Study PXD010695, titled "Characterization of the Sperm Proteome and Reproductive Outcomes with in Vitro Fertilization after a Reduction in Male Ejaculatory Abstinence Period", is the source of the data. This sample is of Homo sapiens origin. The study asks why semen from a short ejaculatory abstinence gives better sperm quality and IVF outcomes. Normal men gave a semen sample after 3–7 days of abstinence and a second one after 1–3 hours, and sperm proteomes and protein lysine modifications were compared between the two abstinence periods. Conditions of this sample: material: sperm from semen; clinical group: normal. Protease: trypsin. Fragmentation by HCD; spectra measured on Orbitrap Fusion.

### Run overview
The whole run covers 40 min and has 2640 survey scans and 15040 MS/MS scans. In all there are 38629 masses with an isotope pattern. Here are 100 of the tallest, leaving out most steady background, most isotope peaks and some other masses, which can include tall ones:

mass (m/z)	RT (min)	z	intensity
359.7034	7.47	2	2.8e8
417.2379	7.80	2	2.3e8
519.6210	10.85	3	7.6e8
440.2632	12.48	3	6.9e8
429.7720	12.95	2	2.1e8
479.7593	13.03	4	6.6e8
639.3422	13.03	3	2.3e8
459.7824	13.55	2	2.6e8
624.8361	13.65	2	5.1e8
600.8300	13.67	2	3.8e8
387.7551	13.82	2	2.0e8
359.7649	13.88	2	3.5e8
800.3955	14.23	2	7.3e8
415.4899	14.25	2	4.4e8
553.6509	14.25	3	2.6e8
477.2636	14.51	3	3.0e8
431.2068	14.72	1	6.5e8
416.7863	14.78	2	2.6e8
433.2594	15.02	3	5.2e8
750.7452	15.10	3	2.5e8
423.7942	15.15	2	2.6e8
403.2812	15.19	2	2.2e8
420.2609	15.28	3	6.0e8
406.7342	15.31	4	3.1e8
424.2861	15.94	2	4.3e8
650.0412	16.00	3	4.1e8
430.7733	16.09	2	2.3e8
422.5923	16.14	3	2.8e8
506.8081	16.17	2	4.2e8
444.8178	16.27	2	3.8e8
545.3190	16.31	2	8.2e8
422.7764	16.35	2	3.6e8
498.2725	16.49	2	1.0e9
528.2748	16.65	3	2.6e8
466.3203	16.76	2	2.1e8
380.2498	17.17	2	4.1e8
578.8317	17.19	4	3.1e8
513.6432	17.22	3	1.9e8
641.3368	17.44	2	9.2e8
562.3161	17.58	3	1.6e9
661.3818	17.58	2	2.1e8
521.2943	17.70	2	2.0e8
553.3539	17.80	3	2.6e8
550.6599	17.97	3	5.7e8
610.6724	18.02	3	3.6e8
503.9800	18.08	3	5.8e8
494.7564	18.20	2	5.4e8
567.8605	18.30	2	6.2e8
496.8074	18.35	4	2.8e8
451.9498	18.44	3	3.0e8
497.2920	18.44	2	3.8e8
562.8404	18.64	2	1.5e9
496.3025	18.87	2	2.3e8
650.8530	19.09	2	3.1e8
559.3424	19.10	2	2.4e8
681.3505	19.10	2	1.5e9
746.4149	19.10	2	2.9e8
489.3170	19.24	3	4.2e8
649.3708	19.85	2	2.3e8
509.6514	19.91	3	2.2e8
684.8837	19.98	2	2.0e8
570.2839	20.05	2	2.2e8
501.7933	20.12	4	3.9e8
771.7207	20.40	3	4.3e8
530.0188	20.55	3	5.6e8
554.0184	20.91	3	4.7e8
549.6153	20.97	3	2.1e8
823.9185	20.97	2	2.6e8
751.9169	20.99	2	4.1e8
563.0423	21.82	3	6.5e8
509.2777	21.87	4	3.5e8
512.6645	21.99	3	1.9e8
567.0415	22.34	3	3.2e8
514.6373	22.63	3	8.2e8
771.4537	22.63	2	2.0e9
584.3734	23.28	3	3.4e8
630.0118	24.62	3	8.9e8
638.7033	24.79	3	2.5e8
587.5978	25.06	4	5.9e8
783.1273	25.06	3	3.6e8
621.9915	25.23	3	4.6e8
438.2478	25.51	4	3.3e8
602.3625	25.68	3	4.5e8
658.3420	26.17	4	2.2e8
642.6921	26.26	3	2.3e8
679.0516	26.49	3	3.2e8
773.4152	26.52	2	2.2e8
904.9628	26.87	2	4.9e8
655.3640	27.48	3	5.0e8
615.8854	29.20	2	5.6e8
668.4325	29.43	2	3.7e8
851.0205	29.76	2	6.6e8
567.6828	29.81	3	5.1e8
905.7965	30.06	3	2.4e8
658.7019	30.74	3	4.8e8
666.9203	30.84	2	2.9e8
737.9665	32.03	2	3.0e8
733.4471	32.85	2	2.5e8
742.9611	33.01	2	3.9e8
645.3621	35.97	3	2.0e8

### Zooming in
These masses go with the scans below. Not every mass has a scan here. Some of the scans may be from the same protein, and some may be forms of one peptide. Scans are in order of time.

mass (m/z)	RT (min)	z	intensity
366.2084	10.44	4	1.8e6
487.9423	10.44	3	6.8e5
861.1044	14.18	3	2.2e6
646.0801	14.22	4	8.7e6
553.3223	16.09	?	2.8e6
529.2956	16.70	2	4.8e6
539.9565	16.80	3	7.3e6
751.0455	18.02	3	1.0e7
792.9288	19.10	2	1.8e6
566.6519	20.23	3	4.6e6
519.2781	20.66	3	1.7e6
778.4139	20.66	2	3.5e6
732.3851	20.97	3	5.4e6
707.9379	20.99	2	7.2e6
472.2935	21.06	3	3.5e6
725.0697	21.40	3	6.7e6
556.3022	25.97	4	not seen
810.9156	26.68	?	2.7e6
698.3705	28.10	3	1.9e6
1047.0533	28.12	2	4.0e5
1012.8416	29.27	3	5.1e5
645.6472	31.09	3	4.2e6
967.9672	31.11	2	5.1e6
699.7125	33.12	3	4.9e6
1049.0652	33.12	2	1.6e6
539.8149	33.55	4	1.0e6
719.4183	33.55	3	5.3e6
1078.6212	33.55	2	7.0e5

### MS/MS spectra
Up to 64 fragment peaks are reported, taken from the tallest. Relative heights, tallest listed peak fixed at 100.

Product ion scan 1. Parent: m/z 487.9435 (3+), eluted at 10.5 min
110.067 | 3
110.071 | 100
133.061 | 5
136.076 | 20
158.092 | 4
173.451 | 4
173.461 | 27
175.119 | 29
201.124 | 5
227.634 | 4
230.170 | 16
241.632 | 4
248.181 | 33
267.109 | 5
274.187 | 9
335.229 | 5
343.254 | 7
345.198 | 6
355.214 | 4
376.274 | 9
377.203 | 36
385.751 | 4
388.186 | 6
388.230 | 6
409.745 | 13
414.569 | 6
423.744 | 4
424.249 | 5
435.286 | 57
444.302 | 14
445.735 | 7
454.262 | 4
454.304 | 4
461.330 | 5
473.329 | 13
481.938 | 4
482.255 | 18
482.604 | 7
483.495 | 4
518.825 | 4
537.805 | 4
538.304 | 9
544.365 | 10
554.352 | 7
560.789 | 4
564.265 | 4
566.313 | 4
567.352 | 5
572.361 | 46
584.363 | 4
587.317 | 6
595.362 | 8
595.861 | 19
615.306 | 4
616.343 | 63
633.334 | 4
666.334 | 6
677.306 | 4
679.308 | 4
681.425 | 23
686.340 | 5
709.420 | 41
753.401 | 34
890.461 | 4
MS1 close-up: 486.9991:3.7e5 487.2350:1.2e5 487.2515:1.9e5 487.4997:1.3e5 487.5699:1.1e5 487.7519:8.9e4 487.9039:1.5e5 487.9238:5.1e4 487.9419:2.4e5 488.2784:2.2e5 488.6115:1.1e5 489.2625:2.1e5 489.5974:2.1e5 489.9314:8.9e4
Proposed peptides:
* [TMT6plex]-LTQHHEVNVR [0.99]
Assignments:
- 110.07: imm H
- 616.34: y_5
- 572.36: b_3
- 709.42: b_4
- 377.20: y_6++
- 753.40: y_6
- 175.12: y_1
- 681.43: a_4
- 230.17: intact tag
- 444.30: b_2
- 544.37: a_3
- 274.19: y_2
- 554.35: b_3-H2O
- 343.25: b_1
- 445.74: y_7++
- 388.23: y_3
- 267.11: int(HE)
- 158.09: y_1-NH3
- 481.94: precursor-H2O+++
- 890.46: y_7
- 423.74: b_5++
- 355.21: b_4++

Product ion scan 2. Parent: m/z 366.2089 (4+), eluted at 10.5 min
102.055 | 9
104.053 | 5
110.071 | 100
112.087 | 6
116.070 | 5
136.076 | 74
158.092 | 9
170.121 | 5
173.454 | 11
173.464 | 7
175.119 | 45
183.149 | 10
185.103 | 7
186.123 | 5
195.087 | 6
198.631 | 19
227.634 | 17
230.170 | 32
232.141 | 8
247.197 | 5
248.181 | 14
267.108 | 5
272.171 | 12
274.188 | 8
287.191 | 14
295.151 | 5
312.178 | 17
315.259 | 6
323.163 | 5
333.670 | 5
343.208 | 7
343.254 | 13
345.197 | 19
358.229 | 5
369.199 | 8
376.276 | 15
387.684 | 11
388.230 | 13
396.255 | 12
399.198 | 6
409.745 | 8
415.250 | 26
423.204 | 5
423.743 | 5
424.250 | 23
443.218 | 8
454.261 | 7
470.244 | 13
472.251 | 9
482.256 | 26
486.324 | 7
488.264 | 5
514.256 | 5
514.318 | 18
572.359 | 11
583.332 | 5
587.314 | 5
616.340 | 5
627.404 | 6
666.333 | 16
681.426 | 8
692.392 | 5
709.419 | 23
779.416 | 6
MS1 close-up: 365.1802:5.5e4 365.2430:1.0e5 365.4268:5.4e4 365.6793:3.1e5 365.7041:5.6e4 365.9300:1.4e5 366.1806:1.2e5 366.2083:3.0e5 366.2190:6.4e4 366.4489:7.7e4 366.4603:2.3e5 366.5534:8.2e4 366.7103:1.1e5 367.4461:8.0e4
Same neutral mass as scan 1, in a different charge state and at about the same time. The peaks in common include scan 1's b_1, b_3, b_4, b_5++, y_1, y_2, y_3 and y_5.
Proposed peptides:
* [TMT6plex]-LTQHHEVNVR [0.99]
Assignments:
- 110.07: imm H
- 175.12: y_1
- 230.17: intact tag
- 709.42: b_4
- 388.23: y_3
- 343.25: b_1
- 572.36: b_3
- 158.09: y_1-NH3
- 102.06: imm E
- 681.43: a_4
- 274.19: y_2
- 315.26: a_1
- 112.09: imm R-NH3
- 423.74: b_5++
- 488.26: b_6++
- 616.34: y_5
- 692.39: b_4-NH3

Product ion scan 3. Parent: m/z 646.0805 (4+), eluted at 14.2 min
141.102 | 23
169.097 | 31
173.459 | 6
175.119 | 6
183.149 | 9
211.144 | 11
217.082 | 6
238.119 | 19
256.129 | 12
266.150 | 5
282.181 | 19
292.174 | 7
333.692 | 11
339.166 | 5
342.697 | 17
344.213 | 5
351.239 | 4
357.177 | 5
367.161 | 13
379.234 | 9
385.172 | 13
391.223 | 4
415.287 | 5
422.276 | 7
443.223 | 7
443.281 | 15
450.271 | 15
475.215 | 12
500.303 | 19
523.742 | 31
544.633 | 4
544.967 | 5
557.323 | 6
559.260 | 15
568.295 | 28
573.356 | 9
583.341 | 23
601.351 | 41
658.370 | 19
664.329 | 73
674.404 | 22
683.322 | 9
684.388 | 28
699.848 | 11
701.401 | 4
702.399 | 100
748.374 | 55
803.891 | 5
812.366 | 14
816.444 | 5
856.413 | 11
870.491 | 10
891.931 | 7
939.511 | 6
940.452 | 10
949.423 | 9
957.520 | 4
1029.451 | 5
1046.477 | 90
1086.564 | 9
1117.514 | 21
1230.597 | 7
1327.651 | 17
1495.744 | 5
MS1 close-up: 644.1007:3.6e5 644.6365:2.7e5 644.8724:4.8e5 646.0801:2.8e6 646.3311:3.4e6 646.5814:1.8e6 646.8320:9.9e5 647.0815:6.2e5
Proposed peptides:
* [TMT6plex]-GGVGTTPASEPAPLAPHEDHQQR [0.99]
Assignments:
- 702.40: b_6
- 1046.48: y_8
- 664.33: y_11++
- 748.37: y_13++
- 601.35: b_5
- 523.74: y_8++
- 169.10: int(PA)
- 568.30: y_4
- 684.39: b_6-H2O
- 583.34: b_5-H2O
- 141.10: int(PA-CO)
- 674.40: a_6
- 1117.51: y_9
- 500.30: b_4
- 282.18: int(APL)
- 238.12: int(PAS-H2O)
- 1327.65: y_11
- 559.26: y_9++
- 443.28: b_3
- 450.27: int(PAPLA)
- 812.37: y_6
- 385.17: int(PASE)
- 475.22: y_7++
- 256.13: int(PAS)
- 856.41: y_15++
- 211.14: int(PL)
- 699.85: y_12++
- 870.49: b_8
- 940.45: y_17++
- 683.32: y_5
- 949.42: y_7
- 573.36: a_5
- 1086.56: b_10
- 183.15: int(PL-CO)
- 379.23: int(PAPL)
- 443.22: y_11+++
- 891.93: y_16++
- 1230.60: y_10
- 217.08: int(SE)
- 175.12: y_1
- 939.51: b_9-H2O
- 803.89: y_14-H2O++
- 1495.74: y_13
- 357.18: int(GTTP)
- 344.21: b_2
- 415.29: a_3
- 266.15: int(PAP)
- 1029.45: y_8-NH3
- 957.52: b_9

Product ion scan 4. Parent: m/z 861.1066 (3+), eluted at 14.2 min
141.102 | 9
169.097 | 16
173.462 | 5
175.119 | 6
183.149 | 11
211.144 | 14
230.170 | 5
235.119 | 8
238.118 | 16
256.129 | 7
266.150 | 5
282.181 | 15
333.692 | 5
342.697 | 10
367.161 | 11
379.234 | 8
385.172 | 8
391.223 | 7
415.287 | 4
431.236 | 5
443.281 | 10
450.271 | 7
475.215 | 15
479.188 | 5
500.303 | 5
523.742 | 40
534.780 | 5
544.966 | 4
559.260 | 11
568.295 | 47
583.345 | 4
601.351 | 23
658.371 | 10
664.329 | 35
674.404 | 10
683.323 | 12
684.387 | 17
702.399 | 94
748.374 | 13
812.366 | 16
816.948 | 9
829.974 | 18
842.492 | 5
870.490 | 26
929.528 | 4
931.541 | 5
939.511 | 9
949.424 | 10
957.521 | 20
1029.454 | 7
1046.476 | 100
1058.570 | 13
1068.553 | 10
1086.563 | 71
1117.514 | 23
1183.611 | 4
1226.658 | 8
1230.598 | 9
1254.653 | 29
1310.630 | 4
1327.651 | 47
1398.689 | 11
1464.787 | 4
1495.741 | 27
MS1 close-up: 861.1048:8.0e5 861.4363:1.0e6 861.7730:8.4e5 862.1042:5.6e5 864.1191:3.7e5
Same neutral mass as scan 3, at another charge and at about the same time. Recurring here: scan 3's y_8++, y_9, y_9++, y_10, y_11, y_11++, y_13 and y_13++.
Proposed peptides:
* [TMT6plex]-GGVGTTPASEPAPLAPHEDHQQR [0.99]
Assignments:
- 1046.48: y_8
- 702.40: b_6
- 1086.56: b_10
- 1327.65: y_11
- 568.30: y_4
- 523.74: y_8++
- 664.33: y_11++
- 1254.65: b_12
- 1495.74: y_13
- 870.49: b_8
- 1117.51: y_9
- 601.35: b_5
- 957.52: b_9
- 684.39: b_6-H2O
- 169.10: int(PA)
- 812.37: y_6
- 238.12: int(PAS-H2O)
- 475.22: y_7++
- 282.18: int(APL)
- 211.14: int(PL)
- 748.37: y_13++
- 1058.57: a_10
- 683.32: y_5
- 559.26: y_9++
- 183.15: int(PL-CO)
- 1398.69: y_12
- 949.42: y_7
- 1068.55: b_10-H2O
- 674.40: a_6
- 443.28: b_3
- 1230.60: y_10
- 141.10: int(PA-CO)
- 939.51: b_9-H2O
- 385.17: int(PASE)
- 1226.66: a_12
- 235.12: int(PH)
- 379.23: int(PAPL)
- 1029.45: y_8-NH3
- 256.13: int(PAS)
- 450.27: int(PAPLA)
- 175.12: y_1
- 500.30: b_4
- 479.19: int(PHED)
- 842.49: a_8
- 230.17: intact tag
- 266.15: int(PAP)
- 431.24: y_3
- 415.29: a_3
- 1183.61: b_11
- 1464.79: b_14
- 583.35: b_5-H2O
- 1310.63: y_11-NH3
- 929.53: a_9

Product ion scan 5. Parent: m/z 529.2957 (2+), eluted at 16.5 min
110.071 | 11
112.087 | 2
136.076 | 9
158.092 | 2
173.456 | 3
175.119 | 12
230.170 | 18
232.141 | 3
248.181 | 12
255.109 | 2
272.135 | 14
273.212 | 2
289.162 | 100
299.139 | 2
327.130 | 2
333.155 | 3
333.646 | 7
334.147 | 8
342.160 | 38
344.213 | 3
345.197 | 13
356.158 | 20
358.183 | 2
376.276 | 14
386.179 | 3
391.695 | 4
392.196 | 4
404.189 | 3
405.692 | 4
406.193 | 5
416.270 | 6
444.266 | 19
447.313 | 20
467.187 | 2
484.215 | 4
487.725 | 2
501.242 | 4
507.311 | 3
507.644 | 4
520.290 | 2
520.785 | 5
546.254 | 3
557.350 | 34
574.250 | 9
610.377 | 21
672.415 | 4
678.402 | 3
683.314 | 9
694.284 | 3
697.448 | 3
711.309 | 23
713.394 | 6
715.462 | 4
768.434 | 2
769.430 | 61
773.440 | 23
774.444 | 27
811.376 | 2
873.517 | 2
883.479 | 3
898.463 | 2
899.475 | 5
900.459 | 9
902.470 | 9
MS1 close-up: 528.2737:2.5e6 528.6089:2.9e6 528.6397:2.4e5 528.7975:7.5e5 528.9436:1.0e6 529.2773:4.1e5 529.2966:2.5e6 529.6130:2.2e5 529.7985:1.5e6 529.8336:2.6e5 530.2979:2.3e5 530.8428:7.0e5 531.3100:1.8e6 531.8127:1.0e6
Proposed peptides:
* [TMT6plex]-DVLPN[Deamidated]NR [0.99]
Assignments:
- 289.16: y_2
- 769.43: b_5
- 557.35: b_3
- 444.27: b_2
- 230.17: intact tag
- 272.14: y_2-NH3
- 345.20: b_1
- 175.12: y_1
- 713.39: y_6
- 416.27: a_2
- 520.79: precursor-NH3++
- 501.24: y_4
- 484.22: y_4-NH3
- 404.19: y_3
- 883.48: b_6
- 386.18: y_3-H2O
- 520.29: precursor-H2O++
- 158.09: y_1-NH3
- 112.09: imm R-NH3
- 327.13: int(PN[Deamidated]N)

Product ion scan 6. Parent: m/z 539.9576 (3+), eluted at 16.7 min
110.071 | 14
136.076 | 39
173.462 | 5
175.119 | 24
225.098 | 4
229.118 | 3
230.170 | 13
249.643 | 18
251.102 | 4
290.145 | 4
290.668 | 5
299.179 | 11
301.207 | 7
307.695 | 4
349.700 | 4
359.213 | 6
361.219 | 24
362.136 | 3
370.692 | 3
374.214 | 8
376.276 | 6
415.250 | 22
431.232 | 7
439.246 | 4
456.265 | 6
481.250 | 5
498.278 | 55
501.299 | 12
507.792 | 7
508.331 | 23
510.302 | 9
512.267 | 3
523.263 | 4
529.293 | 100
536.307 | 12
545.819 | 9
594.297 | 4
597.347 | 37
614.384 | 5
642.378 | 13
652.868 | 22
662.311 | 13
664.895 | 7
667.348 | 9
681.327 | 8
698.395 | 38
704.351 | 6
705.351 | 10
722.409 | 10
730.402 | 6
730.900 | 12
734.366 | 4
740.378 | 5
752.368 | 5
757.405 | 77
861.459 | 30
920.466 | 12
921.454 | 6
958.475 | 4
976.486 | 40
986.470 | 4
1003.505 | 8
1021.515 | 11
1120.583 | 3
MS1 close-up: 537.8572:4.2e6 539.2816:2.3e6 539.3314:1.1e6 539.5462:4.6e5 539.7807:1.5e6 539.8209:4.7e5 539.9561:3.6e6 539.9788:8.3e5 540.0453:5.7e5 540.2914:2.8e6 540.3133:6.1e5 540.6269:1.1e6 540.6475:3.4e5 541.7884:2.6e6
Proposed peptides:
* [TMT6plex]-ANNIDYTVHSVR [0.99]
Assignments:
- 529.29: b_3
- 757.41: b_5
- 498.28: y_4
- 976.49: y_8
- 136.08: imm Y
- 698.40: y_6
- 597.35: y_5
- 861.46: y_7
- 175.12: y_1
- 361.22: y_3
- 415.25: b_2
- 249.64: y_4++
- 110.07: imm H
- 642.38: b_4
- 230.17: intact tag
- 501.30: a_3
- 920.47: b_6
- 299.18: y_5++
- 1021.52: b_7
- 1003.51: b_7-H2O
- 431.23: y_7++
- 301.21: b_1
- 614.38: a_4
- 740.38: b_5-NH3
- 481.25: y_4-NH3
- 349.70: y_6++
- 958.48: y_8-H2O
- 225.10: int(HS)
- 1120.58: b_8
- 512.27: b_3-NH3
- 229.12: int(ID)

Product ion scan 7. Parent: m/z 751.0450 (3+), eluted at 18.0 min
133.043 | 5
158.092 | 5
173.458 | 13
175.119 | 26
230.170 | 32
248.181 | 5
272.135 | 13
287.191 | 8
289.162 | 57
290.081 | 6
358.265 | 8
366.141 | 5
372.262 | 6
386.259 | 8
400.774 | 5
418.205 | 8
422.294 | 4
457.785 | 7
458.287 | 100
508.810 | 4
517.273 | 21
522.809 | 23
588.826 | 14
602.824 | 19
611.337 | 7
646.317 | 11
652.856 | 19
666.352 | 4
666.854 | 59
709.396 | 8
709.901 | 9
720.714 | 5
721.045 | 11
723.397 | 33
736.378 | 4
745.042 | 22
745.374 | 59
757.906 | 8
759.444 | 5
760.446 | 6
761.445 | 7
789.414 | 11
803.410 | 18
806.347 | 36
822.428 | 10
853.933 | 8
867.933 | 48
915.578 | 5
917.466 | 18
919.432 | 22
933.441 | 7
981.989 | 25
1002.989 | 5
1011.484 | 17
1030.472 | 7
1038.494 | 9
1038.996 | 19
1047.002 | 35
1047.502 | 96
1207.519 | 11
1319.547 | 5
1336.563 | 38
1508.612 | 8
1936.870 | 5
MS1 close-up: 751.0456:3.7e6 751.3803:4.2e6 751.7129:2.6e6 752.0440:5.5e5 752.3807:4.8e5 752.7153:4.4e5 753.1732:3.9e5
Proposed peptides:
* [TMT6plex]-GVK[TMT6plex]GDEC[Carbamidomethyl]QLC[Carbamidomethyl]EVENR [0.99]
Assignments:
- 458.29: b_5++
- 666.85: b_8++
- 745.37: precursor-NH3+++
- 289.16: y_2
- 867.93: b_11++
- 1336.56: y_10
- 806.35: y_6
- 723.40: b_9++
- 230.17: intact tag
- 175.12: y_1
- 981.99: b_13++
- 522.81: b_6++
- 745.04: precursor-H2O+++
- 919.43: y_7
- 517.27: y_4
- 602.82: b_7++
- 803.41: b_10++
- 917.47: b_12++
- 272.14: y_2-NH3
- 1207.52: y_9
- 646.32: y_5
- 1508.61: y_12
- 386.26: b_2
- 418.21: y_3
- 358.27: a_2
- 287.19: b_1
- 933.44: y_13++
- 1030.47: y_8-NH3
- 290.08: int(EC[Carbamidomethyl])
- 372.26: b_3++
- 158.09: y_1-NH3
- 133.04: imm C(cam)
- 1319.55: y_10-NH3
- 400.77: b_4++

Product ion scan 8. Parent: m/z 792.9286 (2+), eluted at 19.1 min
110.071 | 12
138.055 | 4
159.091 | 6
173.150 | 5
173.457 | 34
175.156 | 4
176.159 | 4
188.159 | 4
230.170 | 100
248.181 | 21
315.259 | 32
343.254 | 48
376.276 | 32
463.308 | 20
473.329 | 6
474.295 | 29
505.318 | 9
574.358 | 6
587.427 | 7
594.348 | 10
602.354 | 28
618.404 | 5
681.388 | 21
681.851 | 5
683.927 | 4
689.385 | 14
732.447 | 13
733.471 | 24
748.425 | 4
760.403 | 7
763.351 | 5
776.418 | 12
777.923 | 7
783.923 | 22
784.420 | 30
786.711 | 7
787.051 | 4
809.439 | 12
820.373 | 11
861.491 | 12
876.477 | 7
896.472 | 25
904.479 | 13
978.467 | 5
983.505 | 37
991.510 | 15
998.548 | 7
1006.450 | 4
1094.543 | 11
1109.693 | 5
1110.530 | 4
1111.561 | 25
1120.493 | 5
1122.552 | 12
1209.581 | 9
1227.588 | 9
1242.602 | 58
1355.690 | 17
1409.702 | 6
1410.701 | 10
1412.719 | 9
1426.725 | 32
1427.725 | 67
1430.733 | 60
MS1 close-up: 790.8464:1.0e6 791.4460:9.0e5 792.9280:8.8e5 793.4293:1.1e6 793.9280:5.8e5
Proposed peptides:
* [TMT6plex]-IMQSSQSMSK[TMT6plex] [0.99]
Assignments:
- 230.17: intact tag
- 1242.60: y_9
- 343.25: b_1
- 983.51: y_7
- 376.28: y_1
- 315.26: a_1
- 784.42: precursor-NH3++
- 474.30: b_2
- 602.35: b_3
- 896.47: y_6
- 1111.56: y_8
- 783.92: precursor-H2O++
- 463.31: y_2
- 991.51: b_7
- 689.39: b_4
- 904.48: b_6
- 776.42: b_5
- 809.44: y_5
- 1122.55: b_8
- 1094.54: y_8-NH3
- 594.35: y_3
- 1209.58: b_9
- 876.48: a_6
- 574.36: a_3
- 748.43: a_5

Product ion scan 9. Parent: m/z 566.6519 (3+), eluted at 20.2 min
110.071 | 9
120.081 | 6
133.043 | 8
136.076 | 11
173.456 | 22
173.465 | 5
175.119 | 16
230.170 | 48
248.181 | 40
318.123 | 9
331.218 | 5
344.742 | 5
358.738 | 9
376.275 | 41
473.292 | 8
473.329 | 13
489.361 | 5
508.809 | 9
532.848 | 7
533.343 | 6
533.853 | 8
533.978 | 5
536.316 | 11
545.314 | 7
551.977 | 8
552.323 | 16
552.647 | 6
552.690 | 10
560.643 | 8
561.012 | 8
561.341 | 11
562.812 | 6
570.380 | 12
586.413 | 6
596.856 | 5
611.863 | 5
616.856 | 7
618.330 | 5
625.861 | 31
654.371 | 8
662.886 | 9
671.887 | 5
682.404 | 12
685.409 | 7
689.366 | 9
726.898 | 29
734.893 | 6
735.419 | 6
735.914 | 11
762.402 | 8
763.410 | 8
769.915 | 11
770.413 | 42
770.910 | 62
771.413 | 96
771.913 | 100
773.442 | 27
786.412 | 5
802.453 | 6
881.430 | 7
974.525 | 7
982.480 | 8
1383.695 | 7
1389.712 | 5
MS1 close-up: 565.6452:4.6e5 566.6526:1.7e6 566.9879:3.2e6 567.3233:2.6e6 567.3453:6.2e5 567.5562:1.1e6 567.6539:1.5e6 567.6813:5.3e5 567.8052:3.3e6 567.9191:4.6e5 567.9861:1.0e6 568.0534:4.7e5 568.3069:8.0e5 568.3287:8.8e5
Proposed peptides:
* [TMT6plex]-K[TMT6plex]ETGAASFLC[Carbamidomethyl]R [0.99]
Assignments:
- 230.17: intact tag
- 625.86: b_8++
- 552.32: b_7++
- 175.12: y_1
- 682.40: b_9++
- 358.74: b_2++
- 318.12: y_2-NH3
- 508.81: b_6++
- 560.64: precursor-H2O+++
- 133.04: imm C(cam)
- 473.29: b_5++
- 982.48: y_9
- 616.86: b_8-H2O++
- 881.43: y_8
- 120.08: imm F

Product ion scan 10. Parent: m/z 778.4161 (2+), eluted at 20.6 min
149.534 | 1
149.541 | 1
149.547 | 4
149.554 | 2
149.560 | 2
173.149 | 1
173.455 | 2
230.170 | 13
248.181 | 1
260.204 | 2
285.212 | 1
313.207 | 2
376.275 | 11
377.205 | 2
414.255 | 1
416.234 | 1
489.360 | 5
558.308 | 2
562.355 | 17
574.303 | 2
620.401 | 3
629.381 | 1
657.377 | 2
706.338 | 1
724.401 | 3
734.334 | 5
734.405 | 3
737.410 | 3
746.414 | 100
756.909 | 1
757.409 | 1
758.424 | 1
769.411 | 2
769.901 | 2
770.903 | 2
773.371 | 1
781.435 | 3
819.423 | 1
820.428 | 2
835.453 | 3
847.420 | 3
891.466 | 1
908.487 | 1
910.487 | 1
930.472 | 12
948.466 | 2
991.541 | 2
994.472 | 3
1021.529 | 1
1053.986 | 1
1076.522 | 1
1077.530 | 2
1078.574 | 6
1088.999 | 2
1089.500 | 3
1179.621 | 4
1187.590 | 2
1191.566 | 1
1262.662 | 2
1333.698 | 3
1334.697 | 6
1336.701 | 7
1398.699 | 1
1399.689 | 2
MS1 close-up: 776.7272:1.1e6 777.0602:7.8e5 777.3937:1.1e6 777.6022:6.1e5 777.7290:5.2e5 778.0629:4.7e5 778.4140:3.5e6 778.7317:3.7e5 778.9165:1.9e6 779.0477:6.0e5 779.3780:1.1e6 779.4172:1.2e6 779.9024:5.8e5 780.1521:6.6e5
Proposed peptides:
* [TMT6plex]-M[Oxidation]TSGVTGDWK[TMT6plex] [0.99]
Assignments:
- 746.41: precursor-CH4SO++
- 562.36: y_2
- 230.17: intact tag
- 930.47: b_8-CH4SO
- 376.28: y_1
- 1078.57: y_8
- 1179.62: y_9
- 835.45: y_5
- 734.41: y_4
- 994.47: b_8
- 991.54: y_7
- 657.38: b_5-CH4SO
- 377.21: b_1
- 769.41: precursor-H2O++
- 769.90: precursor-NH3++
- 558.31: b_4-CH4SO
- 758.42: b_6-CH4SO
- 414.26: b_2-CH4SO

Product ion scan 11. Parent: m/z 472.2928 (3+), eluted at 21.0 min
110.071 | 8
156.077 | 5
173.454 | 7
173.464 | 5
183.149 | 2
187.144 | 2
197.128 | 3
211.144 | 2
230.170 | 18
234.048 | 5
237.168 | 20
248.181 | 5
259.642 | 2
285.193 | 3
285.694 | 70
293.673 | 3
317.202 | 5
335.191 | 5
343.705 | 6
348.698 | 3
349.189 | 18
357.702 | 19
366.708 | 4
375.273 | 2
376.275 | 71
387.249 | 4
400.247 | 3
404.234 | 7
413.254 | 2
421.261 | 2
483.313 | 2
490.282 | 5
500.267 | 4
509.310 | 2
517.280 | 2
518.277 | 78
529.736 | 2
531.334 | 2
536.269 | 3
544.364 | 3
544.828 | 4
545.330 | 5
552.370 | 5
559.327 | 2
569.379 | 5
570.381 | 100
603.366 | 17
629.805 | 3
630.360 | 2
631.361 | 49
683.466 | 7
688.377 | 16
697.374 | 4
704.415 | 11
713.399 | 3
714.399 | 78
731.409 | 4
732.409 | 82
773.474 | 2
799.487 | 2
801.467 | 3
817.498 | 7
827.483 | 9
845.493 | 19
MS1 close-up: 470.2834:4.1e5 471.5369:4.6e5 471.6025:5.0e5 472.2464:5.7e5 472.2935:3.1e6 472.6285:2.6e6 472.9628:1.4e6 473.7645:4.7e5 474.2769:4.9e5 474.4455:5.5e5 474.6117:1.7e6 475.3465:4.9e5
Proposed peptides:
* [TMT6plex]-SSNLTLPPK[TMT6plex] [0.99]
Assignments:
- 570.38: y_3
- 732.41: b_5
- 518.28: b_3
- 714.40: b_5-H2O
- 376.28: y_1
- 285.69: y_3++
- 631.36: b_4
- 237.17: y_2++
- 845.49: b_6
- 230.17: intact tag
- 603.37: a_4
- 704.42: a_5
- 827.48: b_6-H2O
- 404.23: b_2
- 817.50: a_6
- 683.47: y_4
- 317.20: b_1
- 490.28: a_3
- 552.37: y_3-H2O
- 500.27: b_3-H2O
- 183.15: int(LP-CO)
- 211.14: int(LP)

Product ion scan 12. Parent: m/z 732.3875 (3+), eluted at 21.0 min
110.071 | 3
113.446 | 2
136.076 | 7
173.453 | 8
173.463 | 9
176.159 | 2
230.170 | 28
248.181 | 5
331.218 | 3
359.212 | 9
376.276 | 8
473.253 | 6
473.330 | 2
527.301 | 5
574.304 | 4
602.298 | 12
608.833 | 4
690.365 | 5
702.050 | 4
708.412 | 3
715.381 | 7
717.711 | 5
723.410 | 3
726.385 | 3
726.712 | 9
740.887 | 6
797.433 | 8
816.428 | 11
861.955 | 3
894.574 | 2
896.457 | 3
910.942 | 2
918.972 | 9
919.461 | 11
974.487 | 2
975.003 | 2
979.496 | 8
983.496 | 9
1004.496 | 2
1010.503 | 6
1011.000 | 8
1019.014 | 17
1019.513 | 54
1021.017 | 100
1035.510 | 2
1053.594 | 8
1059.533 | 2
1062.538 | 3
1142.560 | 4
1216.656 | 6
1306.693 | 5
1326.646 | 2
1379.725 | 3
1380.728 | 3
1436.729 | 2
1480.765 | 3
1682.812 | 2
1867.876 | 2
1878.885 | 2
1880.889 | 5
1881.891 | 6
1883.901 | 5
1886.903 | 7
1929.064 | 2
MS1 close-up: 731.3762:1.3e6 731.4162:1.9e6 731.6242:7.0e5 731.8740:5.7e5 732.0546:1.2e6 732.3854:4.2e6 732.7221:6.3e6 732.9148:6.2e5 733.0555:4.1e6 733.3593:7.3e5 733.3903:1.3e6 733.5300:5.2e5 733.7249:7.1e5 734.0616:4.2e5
Proposed peptides:
* [TMT6plex]-ENELTYYC[Carbamidomethyl]C[Carbamidomethyl]K[TMT6plex]K[TMT6plex] [0.99]
Assignments:
- 230.17: intact tag
- 602.30: b_3
- 816.43: b_5
- 726.71: precursor-NH3+++
- 359.21: b_1
- 918.97: y_10++
- 979.50: b_6
- 376.28: y_1
- 1053.59: y_4
- 797.43: y_8++
- 715.38: b_4
- 136.08: imm Y
- 740.89: y_7++
- 473.25: b_2
- 1216.66: y_5
- 690.37: y_6++
- 527.30: y_4++
- 608.83: y_5++
- 1142.56: b_7
- 574.30: a_3
- 331.22: a_1
- 861.96: y_9++
- 1480.77: y_7
- 726.39: precursor-H2O+++
- 1380.73: y_6 isotope
- 1379.73: y_6

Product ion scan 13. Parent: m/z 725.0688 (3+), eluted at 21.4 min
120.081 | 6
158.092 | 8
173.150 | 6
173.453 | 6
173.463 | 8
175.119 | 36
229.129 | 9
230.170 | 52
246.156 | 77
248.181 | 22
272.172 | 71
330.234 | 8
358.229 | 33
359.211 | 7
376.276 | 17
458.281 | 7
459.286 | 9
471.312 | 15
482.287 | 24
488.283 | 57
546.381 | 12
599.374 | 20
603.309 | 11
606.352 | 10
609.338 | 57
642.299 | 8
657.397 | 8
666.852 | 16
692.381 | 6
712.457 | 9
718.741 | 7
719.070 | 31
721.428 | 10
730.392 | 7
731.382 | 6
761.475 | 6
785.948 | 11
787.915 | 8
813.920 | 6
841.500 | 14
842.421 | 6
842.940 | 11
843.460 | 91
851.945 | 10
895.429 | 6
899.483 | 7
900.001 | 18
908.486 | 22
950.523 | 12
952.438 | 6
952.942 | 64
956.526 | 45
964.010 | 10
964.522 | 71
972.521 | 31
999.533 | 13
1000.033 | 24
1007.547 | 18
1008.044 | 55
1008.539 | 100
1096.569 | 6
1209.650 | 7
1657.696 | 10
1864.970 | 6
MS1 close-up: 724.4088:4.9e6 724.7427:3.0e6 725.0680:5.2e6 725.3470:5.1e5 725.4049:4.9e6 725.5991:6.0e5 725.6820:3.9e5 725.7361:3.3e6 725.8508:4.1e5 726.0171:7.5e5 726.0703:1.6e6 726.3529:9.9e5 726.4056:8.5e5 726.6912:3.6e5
Proposed peptides:
* [TMT6plex]-QLQLEDK[TMT6plex]QEDLEAR [0.99]
Assignments:
- 843.46: b_10++
- 246.16: y_2
- 964.52: b_12++
- 609.34: y_8++
- 488.28: y_4
- 230.17: intact tag
- 956.53: b_6
- 175.12: y_1
- 358.23: b_1
- 719.07: precursor-H2O+++
- 1000.03: b_13++
- 908.49: y_13++
- 599.37: b_3
- 900.00: b_11++
- 666.85: y_9++
- 471.31: b_2
- 841.50: b_5
- 785.95: b_9++
- 842.94: y_12-H2O++
- 603.31: y_5
- 851.95: y_12++
- 721.43: b_8++
- 712.46: b_4
- 229.13: y_2-NH3
- 657.40: b_7++
- 158.09: y_1-NH3
- 330.23: a_1
- 787.92: y_11++
- 899.48: y_13-H2O++
- 730.39: int(EDK[TMT6plex]Q)

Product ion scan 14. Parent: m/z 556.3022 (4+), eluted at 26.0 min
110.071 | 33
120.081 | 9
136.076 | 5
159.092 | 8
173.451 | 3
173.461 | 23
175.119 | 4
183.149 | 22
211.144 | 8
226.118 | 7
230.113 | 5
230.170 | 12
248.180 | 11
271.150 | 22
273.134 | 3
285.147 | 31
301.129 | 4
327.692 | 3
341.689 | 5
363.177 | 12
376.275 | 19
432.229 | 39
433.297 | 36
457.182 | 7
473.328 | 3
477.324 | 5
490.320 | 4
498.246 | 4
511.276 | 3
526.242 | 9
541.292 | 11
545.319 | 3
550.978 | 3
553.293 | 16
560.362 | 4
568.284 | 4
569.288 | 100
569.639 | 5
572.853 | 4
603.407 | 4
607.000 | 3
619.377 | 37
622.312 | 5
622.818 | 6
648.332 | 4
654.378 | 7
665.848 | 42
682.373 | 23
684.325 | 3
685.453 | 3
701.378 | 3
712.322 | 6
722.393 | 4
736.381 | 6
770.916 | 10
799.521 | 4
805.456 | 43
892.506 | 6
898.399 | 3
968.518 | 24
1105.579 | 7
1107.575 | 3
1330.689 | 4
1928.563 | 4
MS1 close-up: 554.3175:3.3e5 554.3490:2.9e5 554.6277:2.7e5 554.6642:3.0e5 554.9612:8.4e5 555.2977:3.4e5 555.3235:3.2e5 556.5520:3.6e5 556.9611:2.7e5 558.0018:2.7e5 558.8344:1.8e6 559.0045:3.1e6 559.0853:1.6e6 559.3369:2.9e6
Proposed peptides:
* [TMT6plex]-SDHIPIPQHYWWGK[TMT6plex] [0.99]
Assignments:
- 569.29: b_3
- 805.46: y_4
- 665.85: y_8++
- 432.23: b_2
- 619.38: y_3
- 433.30: y_2
- 110.07: imm H
- 285.15: b_3++
- 968.52: y_5
- 682.37: b_4
- 183.15: int(IP-CO)
- 376.28: y_1
- 553.29: y_6++
- 230.17: intact tag
- 363.18: int(PQH)
- 541.29: a_3
- 770.92: y_10++
- 526.24: int(PQHY)
- 159.09: imm W
- 211.14: int(IP)
- 226.12: int(PQ)
- 1105.58: y_6
- 654.38: a_4
- 892.51: b_6
- 736.38: int(PIPQHY)
- 712.32: int(PQHYW)
- 341.69: b_4++
- 136.08: imm Y
- 1330.69: y_8
- 301.13: int(HY)
- 722.39: y_9++
- 898.40: int(PQHYWW)
- 273.13: int(HY-CO)

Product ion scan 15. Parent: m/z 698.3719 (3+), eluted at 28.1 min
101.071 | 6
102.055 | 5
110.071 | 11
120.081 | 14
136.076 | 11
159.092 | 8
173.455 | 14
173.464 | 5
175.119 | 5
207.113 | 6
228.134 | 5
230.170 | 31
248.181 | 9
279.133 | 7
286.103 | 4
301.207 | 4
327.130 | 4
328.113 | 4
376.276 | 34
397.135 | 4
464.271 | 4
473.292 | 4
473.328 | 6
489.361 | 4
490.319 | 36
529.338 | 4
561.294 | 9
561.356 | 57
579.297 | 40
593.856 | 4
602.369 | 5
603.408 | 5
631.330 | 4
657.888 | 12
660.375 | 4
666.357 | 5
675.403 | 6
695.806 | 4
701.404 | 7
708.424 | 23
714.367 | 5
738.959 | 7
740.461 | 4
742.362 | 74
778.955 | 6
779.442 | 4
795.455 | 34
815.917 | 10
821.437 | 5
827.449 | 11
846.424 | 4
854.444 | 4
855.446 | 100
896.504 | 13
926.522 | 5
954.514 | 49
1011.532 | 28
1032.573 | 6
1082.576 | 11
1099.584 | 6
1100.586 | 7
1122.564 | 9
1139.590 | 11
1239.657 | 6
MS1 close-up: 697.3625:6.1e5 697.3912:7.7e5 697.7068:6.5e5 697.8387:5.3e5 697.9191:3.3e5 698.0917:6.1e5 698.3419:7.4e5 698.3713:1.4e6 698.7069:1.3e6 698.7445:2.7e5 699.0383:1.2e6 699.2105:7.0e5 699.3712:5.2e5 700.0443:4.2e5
Proposed peptides:
* [TMT6plex]-AYDYLVQN[Deamidated]TSFANK[TMT6plex] [0.99]
Assignments:
- 855.45: b_5
- 742.36: b_4
- 561.36: y_3
- 954.51: b_6
- 579.30: b_3
- 490.32: y_2
- 795.46: y_5
- 376.28: y_1
- 230.17: intact tag
- 1011.53: y_7
- 708.42: y_4
- 120.08: imm F
- 896.50: y_6
- 136.08: imm Y
- 1082.58: b_7
- 827.45: a_5
- 1139.59: y_8
- 1122.56: y_8-NH3
- 101.07: imm Q
- 228.13: int(VQ)
- 926.52: a_6
- 714.37: a_4
- 301.21: b_1
- 464.27: b_2
- 473.29: y_2-NH3

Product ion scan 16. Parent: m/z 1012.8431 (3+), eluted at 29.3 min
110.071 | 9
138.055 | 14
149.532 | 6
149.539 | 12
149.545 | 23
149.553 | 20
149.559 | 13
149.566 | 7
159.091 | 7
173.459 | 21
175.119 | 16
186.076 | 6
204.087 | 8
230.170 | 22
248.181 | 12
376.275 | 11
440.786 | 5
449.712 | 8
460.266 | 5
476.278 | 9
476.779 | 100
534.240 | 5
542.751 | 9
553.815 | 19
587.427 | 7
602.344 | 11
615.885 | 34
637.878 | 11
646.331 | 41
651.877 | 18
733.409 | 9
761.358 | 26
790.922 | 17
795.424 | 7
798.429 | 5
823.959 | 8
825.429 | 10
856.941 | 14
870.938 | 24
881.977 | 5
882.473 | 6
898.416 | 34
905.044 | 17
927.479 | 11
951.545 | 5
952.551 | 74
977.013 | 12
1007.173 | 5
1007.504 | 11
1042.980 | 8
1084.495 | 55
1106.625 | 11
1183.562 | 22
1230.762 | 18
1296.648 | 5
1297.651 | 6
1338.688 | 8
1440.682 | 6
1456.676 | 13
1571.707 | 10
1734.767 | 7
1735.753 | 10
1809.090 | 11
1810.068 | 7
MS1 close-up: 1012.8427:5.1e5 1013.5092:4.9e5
Proposed peptides:
* [TMT6plex]-K[TMT6plex]YSDPGPVYDC[Carbamidomethyl]LVWHDGEVWR [0.99]
Assignments:
- 476.78: b_4++
- 952.55: b_4
- 1084.50: y_8
- 646.33: y_5
- 898.42: y_7
- 761.36: y_6
- 870.94: b_11++
- 1183.56: y_9
- 230.17: intact tag
- 553.82: b_6++
- 651.88: b_8++
- 790.92: b_10++
- 175.12: y_1
- 1456.68: y_11
- 977.01: b_13++
- 1007.50: precursor-NH3+++ isotope
- 927.48: b_12++
- 602.34: b_7++
- 1106.63: b_6
- 1571.71: y_12
- 542.75: y_8++
- 733.41: b_9++
- 110.07: imm H
- 1042.98: y_17++
- 449.71: y_7++
- 1734.77: y_13
- 159.09: imm W
- 587.43: b_1
- 1297.65: y_10 isotope
- 534.24: y_8-NH3++
- 460.27: y_3
- 1007.17: precursor-NH3+++
- 1296.65: y_10

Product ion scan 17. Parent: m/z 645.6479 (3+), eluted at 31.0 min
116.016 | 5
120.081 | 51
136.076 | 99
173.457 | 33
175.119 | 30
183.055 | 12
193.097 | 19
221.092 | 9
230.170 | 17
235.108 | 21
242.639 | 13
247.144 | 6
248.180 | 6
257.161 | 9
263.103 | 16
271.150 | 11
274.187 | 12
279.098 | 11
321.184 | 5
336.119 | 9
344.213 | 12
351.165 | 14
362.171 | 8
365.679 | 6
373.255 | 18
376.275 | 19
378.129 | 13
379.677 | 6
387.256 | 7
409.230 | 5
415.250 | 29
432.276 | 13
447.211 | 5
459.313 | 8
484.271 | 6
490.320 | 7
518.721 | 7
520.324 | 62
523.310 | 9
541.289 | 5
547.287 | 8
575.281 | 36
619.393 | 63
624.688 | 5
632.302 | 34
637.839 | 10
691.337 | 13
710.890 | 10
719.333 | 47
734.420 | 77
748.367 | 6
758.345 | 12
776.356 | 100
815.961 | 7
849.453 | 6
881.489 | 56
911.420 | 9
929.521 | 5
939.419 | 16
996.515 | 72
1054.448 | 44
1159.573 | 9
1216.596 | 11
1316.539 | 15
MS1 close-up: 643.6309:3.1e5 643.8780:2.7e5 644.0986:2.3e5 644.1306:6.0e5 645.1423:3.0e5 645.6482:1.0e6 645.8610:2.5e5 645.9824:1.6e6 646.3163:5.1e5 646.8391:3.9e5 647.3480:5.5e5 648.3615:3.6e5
Proposed peptides:
* [TMT6plex]-NAC[Carbamidomethyl]GSGYDFDVFVVR [0.99]
Assignments:
- 776.36: b_6
- 136.08: imm Y
- 734.42: y_6
- 996.52: y_8
- 619.39: y_5
- 520.32: y_4
- 881.49: y_7
- 120.08: imm F
- 719.33: b_5
- 1054.45: b_8
- 575.28: b_3
- 632.30: b_4
- 175.12: y_1
- 415.25: b_2
- 235.11: int(DF-CO)
- 193.10: int(GY-CO)
- 373.26: y_3
- 230.17: intact tag
- 939.42: b_7
- 263.10: int(DF)
- 1316.54: b_10
- 691.34: a_5
- 378.13: int(DFD)
- 344.21: b_1
- 758.35: b_6-H2O
- 274.19: y_2
- 279.10: int(YD)
- 1216.60: y_10
- 221.09: int(GY)
- 911.42: a_7
- 1159.57: y_9
- 336.12: int(GYD)
- 257.16: y_2-NH3
- 547.29: a_3
- 362.17: int(FDV)
- 387.26: a_2
- 247.14: int(VF)

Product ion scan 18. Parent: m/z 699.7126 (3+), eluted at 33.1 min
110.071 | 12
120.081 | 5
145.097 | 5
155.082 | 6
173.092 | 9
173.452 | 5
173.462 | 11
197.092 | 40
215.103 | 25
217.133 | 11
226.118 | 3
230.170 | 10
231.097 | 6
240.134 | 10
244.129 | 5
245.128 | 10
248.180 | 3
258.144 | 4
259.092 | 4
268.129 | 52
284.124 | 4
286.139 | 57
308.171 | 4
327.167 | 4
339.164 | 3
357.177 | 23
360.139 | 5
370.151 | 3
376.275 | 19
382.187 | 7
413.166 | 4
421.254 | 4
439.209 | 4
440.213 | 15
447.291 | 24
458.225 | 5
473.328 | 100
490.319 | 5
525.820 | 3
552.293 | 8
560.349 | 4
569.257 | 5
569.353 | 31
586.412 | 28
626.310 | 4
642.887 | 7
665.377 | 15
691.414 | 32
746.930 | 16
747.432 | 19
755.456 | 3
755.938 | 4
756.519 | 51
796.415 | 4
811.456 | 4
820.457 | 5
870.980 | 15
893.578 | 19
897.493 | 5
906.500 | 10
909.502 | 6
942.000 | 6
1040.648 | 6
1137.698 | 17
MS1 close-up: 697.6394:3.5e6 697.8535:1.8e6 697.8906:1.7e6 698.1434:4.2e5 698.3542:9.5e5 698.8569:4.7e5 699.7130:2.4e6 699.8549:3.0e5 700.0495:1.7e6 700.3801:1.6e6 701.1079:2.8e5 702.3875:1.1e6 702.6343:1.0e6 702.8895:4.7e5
Proposed peptides:
* [Acetyl]-ATAATEEPFPFHGLLPK[TMT6plex] [0.99]
Assignments:
- 473.33: y_2
- 286.14: b_3
- 268.13: b_3-H2O
- 756.52: y_5
- 197.09: b_2-H2O
- 691.41: y_10++
- 569.35: y_8++
- 586.41: y_3
- 215.10: b_2
- 447.29: y_6++
- 357.18: b_4
- 747.43: y_11-H2O++ isotope
- 893.58: y_6
- 376.28: y_1
- 1137.70: y_8
- 746.93: y_11-H2O++
- 665.38: int(PFHGLL)
- 440.21: b_5-H2O
- 870.98: y_13++
- 110.07: imm H
- 217.13: int(PF-CO)
- 906.50: y_14++
- 230.17: intact tag
- 245.13: int(PF)
- 173.09: int(TA)
- 552.29: int(PFHGL)
- 642.89: y_9++
- 382.19: int(PFH)
- 231.10: int(TE)
- 1040.65: y_7
- 155.08: int(TA-H2O)
- 569.26: b_6-H2O
- 244.13: int(TAA)
- 120.08: imm F
- 360.14: int(TEE)
- 897.49: y_14-H2O++
- 145.10: int(TA-CO)
- 820.46: y_12++
- 458.23: b_5
- 421.25: int(HGLL)
- 626.31: int(PFPFH)
- 811.46: y_12-H2O++
- 259.09: int(EE)
- 308.17: int(HGL)
- 755.94: y_11++
- 439.21: int(PFHG)
- 258.14: a_3
- 339.16: b_4-H2O
- 226.12: int(TAA-H2O)

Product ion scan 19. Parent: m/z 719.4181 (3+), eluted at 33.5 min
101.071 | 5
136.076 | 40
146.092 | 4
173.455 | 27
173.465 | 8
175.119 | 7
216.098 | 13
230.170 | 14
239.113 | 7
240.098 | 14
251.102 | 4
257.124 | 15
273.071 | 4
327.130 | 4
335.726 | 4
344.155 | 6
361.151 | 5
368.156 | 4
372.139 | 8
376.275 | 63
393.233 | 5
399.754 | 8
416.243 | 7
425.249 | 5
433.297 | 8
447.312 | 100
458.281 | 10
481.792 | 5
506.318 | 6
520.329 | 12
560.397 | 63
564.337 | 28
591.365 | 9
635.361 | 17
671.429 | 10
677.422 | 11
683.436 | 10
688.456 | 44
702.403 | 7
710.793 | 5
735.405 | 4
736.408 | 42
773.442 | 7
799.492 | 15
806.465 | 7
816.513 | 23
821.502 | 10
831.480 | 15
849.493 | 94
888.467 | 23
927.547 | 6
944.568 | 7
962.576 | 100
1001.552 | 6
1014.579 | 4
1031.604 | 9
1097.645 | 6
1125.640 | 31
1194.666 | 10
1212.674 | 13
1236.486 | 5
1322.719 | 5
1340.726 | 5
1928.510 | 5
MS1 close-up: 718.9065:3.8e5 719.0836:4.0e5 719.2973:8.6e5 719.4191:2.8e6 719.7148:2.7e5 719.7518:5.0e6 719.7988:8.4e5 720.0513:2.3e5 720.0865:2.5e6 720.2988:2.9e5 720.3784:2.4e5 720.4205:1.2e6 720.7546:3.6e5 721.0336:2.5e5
Proposed peptides:
* [TMT6plex]-YLETLLYSQQQLAK[TMT6plex] [0.99]
Assignments:
- 447.31: y_2
- 962.58: b_6
- 849.49: b_5
- 560.40: y_3
- 376.28: y_1
- 688.46: y_4
- 736.41: b_4
- 136.08: imm Y
- 1125.64: b_7
- 816.51: y_5
- 635.36: b_3
- 257.12: int(QQ)
- 799.49: y_5-NH3
- 831.48: b_5-H2O
- 230.17: intact tag
- 216.10: int(SQ)
- 1212.67: b_8
- 821.50: a_5
- 671.43: y_4-NH3
- 1194.67: y_8
- 1031.60: y_7
- 944.57: y_6
- 702.40: y_10-NH3++
- 1097.65: a_7
- 927.55: y_6-NH3
- 344.16: int(SQQ)
- 506.32: b_2
- 393.23: b_1
- 1340.73: b_9
- 101.07: imm Q
- 1322.72: b_9-H2O
- 251.10: int(YS)
- 1014.58: y_7-NH3

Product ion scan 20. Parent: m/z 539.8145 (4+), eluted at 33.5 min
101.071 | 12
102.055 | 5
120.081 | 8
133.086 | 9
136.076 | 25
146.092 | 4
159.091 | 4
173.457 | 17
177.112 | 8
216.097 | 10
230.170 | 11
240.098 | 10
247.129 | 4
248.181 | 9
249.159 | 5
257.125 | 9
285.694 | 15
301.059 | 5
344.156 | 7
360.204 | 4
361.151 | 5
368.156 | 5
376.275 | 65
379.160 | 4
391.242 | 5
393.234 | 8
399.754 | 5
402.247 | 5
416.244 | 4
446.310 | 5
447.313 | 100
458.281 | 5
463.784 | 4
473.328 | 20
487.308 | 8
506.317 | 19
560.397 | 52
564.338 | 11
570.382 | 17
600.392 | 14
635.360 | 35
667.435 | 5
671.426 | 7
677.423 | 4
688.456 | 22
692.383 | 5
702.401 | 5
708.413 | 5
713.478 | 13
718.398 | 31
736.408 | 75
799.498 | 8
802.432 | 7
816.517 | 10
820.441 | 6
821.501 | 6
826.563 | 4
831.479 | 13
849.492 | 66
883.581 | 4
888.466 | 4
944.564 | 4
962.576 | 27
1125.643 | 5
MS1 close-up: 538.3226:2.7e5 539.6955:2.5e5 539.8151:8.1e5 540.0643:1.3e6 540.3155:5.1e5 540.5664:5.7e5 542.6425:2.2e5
The same neutral mass as scan 19, at another charge and at about the same time. Recurring here: that scan's b_6, b_7, y_1, y_2, y_3, y_4, y_5 and y_6.
Proposed peptides:
* [TMT6plex]-YLETLLYSQQQLAK[TMT6plex] [0.99]
Assignments:
- 447.31: y_2
- 736.41: b_4
- 849.49: b_5
- 376.28: y_1
- 560.40: y_3
- 635.36: b_3
- 718.40: b_4-H2O
- 962.58: b_6
- 136.08: imm Y
- 688.46: y_4
- 506.32: b_2
- 831.48: b_5-H2O
- 101.07: imm Q
- 230.17: intact tag
- 216.10: int(SQ)
- 816.52: y_5
- 257.13: int(QQ)
- 393.23: b_1
- 671.43: y_4-NH3
- 344.16: int(SQQ)
- 821.50: a_5
- 708.41: a_4
- 102.06: imm E
- 361.15: int(YSQ-H2O)
- 1125.64: b_7
- 944.56: y_6
- 379.16: int(YSQ)

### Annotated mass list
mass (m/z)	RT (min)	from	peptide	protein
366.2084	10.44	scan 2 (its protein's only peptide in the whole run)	[TMT6plex]-LTQHHEVNVR	H1-6 (rests on one peptide)
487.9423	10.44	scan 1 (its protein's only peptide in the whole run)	[TMT6plex]-LTQHHEVNVR	H1-6 (rests on one peptide)
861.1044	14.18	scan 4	[TMT6plex]-GGVGTTPASEPAPLAPHEDHQQR	CLMN
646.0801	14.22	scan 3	[TMT6plex]-GGVGTTPASEPAPLAPHEDHQQR	CLMN
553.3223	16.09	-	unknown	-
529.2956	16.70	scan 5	[TMT6plex]-DVLPN[Deamidated]NR	TPP2
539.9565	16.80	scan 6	[TMT6plex]-ANNIDYTVHSVR	TPP2
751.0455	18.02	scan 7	[TMT6plex]-GVK[TMT6plex]GDEC[Carbamidomethyl]QLC[Carbamidomethyl]EVENR	ATRN
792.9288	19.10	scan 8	[TMT6plex]-IMQSSQSMSK[TMT6plex]	ATRN
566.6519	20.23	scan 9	[TMT6plex]-K[TMT6plex]ETGAASFLC[Carbamidomethyl]R	TPP2
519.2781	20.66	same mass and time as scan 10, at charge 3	[TMT6plex]-M[Oxidation]TSGVTGDWK[TMT6plex]	NDUFS1
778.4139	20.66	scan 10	[TMT6plex]-M[Oxidation]TSGVTGDWK[TMT6plex]	NDUFS1
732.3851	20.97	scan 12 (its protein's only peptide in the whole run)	[TMT6plex]-ENELTYYC[Carbamidomethyl]C[Carbamidomethyl]K[TMT6plex]K[TMT6plex]	CD59 (rests on one peptide)
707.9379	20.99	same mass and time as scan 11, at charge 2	[TMT6plex]-SSNLTLPPK[TMT6plex]	TPP2
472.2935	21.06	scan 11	[TMT6plex]-SSNLTLPPK[TMT6plex]	TPP2
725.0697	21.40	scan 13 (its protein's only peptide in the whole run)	[TMT6plex]-QLQLEDK[TMT6plex]QEDLEAR	CFAP100 (rests on one peptide)
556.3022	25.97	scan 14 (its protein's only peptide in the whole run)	[TMT6plex]-SDHIPIPQHYWWGK[TMT6plex]	CPZ (rests on one peptide)
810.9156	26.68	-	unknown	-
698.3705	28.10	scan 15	[TMT6plex]-AYDYLVQN[Deamidated]TSFANK[TMT6plex]	TPP2
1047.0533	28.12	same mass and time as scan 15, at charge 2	[TMT6plex]-AYDYLVQN[Deamidated]TSFANK[TMT6plex]	TPP2
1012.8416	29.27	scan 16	[TMT6plex]-K[TMT6plex]YSDPGPVYDC[Carbamidomethyl]LVWHDGEVWR	TPP2
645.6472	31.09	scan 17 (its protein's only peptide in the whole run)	[TMT6plex]-NAC[Carbamidomethyl]GSGYDFDVFVVR	NDUFV1 (rests on one peptide)
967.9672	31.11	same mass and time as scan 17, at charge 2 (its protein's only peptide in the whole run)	[TMT6plex]-NAC[Carbamidomethyl]GSGYDFDVFVVR	NDUFV1 (rests on one peptide)
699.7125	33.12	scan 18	[Acetyl]-ATAATEEPFPFHGLLPK[TMT6plex]	TPP2
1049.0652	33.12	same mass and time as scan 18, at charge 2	[Acetyl]-ATAATEEPFPFHGLLPK[TMT6plex]	TPP2
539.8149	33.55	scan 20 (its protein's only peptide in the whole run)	[TMT6plex]-YLETLLYSQQQLAK[TMT6plex]	SNX1 (rests on one peptide)
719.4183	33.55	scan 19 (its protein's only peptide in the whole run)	[TMT6plex]-YLETLLYSQQQLAK[TMT6plex]	SNX1 (rests on one peptide)
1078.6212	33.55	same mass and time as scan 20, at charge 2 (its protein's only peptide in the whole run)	[TMT6plex]-YLETLLYSQQQLAK[TMT6plex]	SNX1 (rests on one peptide)

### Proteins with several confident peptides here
- Scans 5, 6, 9, 11, 15, 16 and 18: 7 peptides of Tripeptidyl-peptidase 2 (TPP2, P29144). These scans cover residues 2-29, 187-207, 468-479, 507-520, 811-817 and 936-944 of its 1249 residues.
- Scans 7 and 8: 2 peptides of Attractin (ATRN, O75882). These scans cover residues 841-850 and 1131-1145 of its 1429 residues.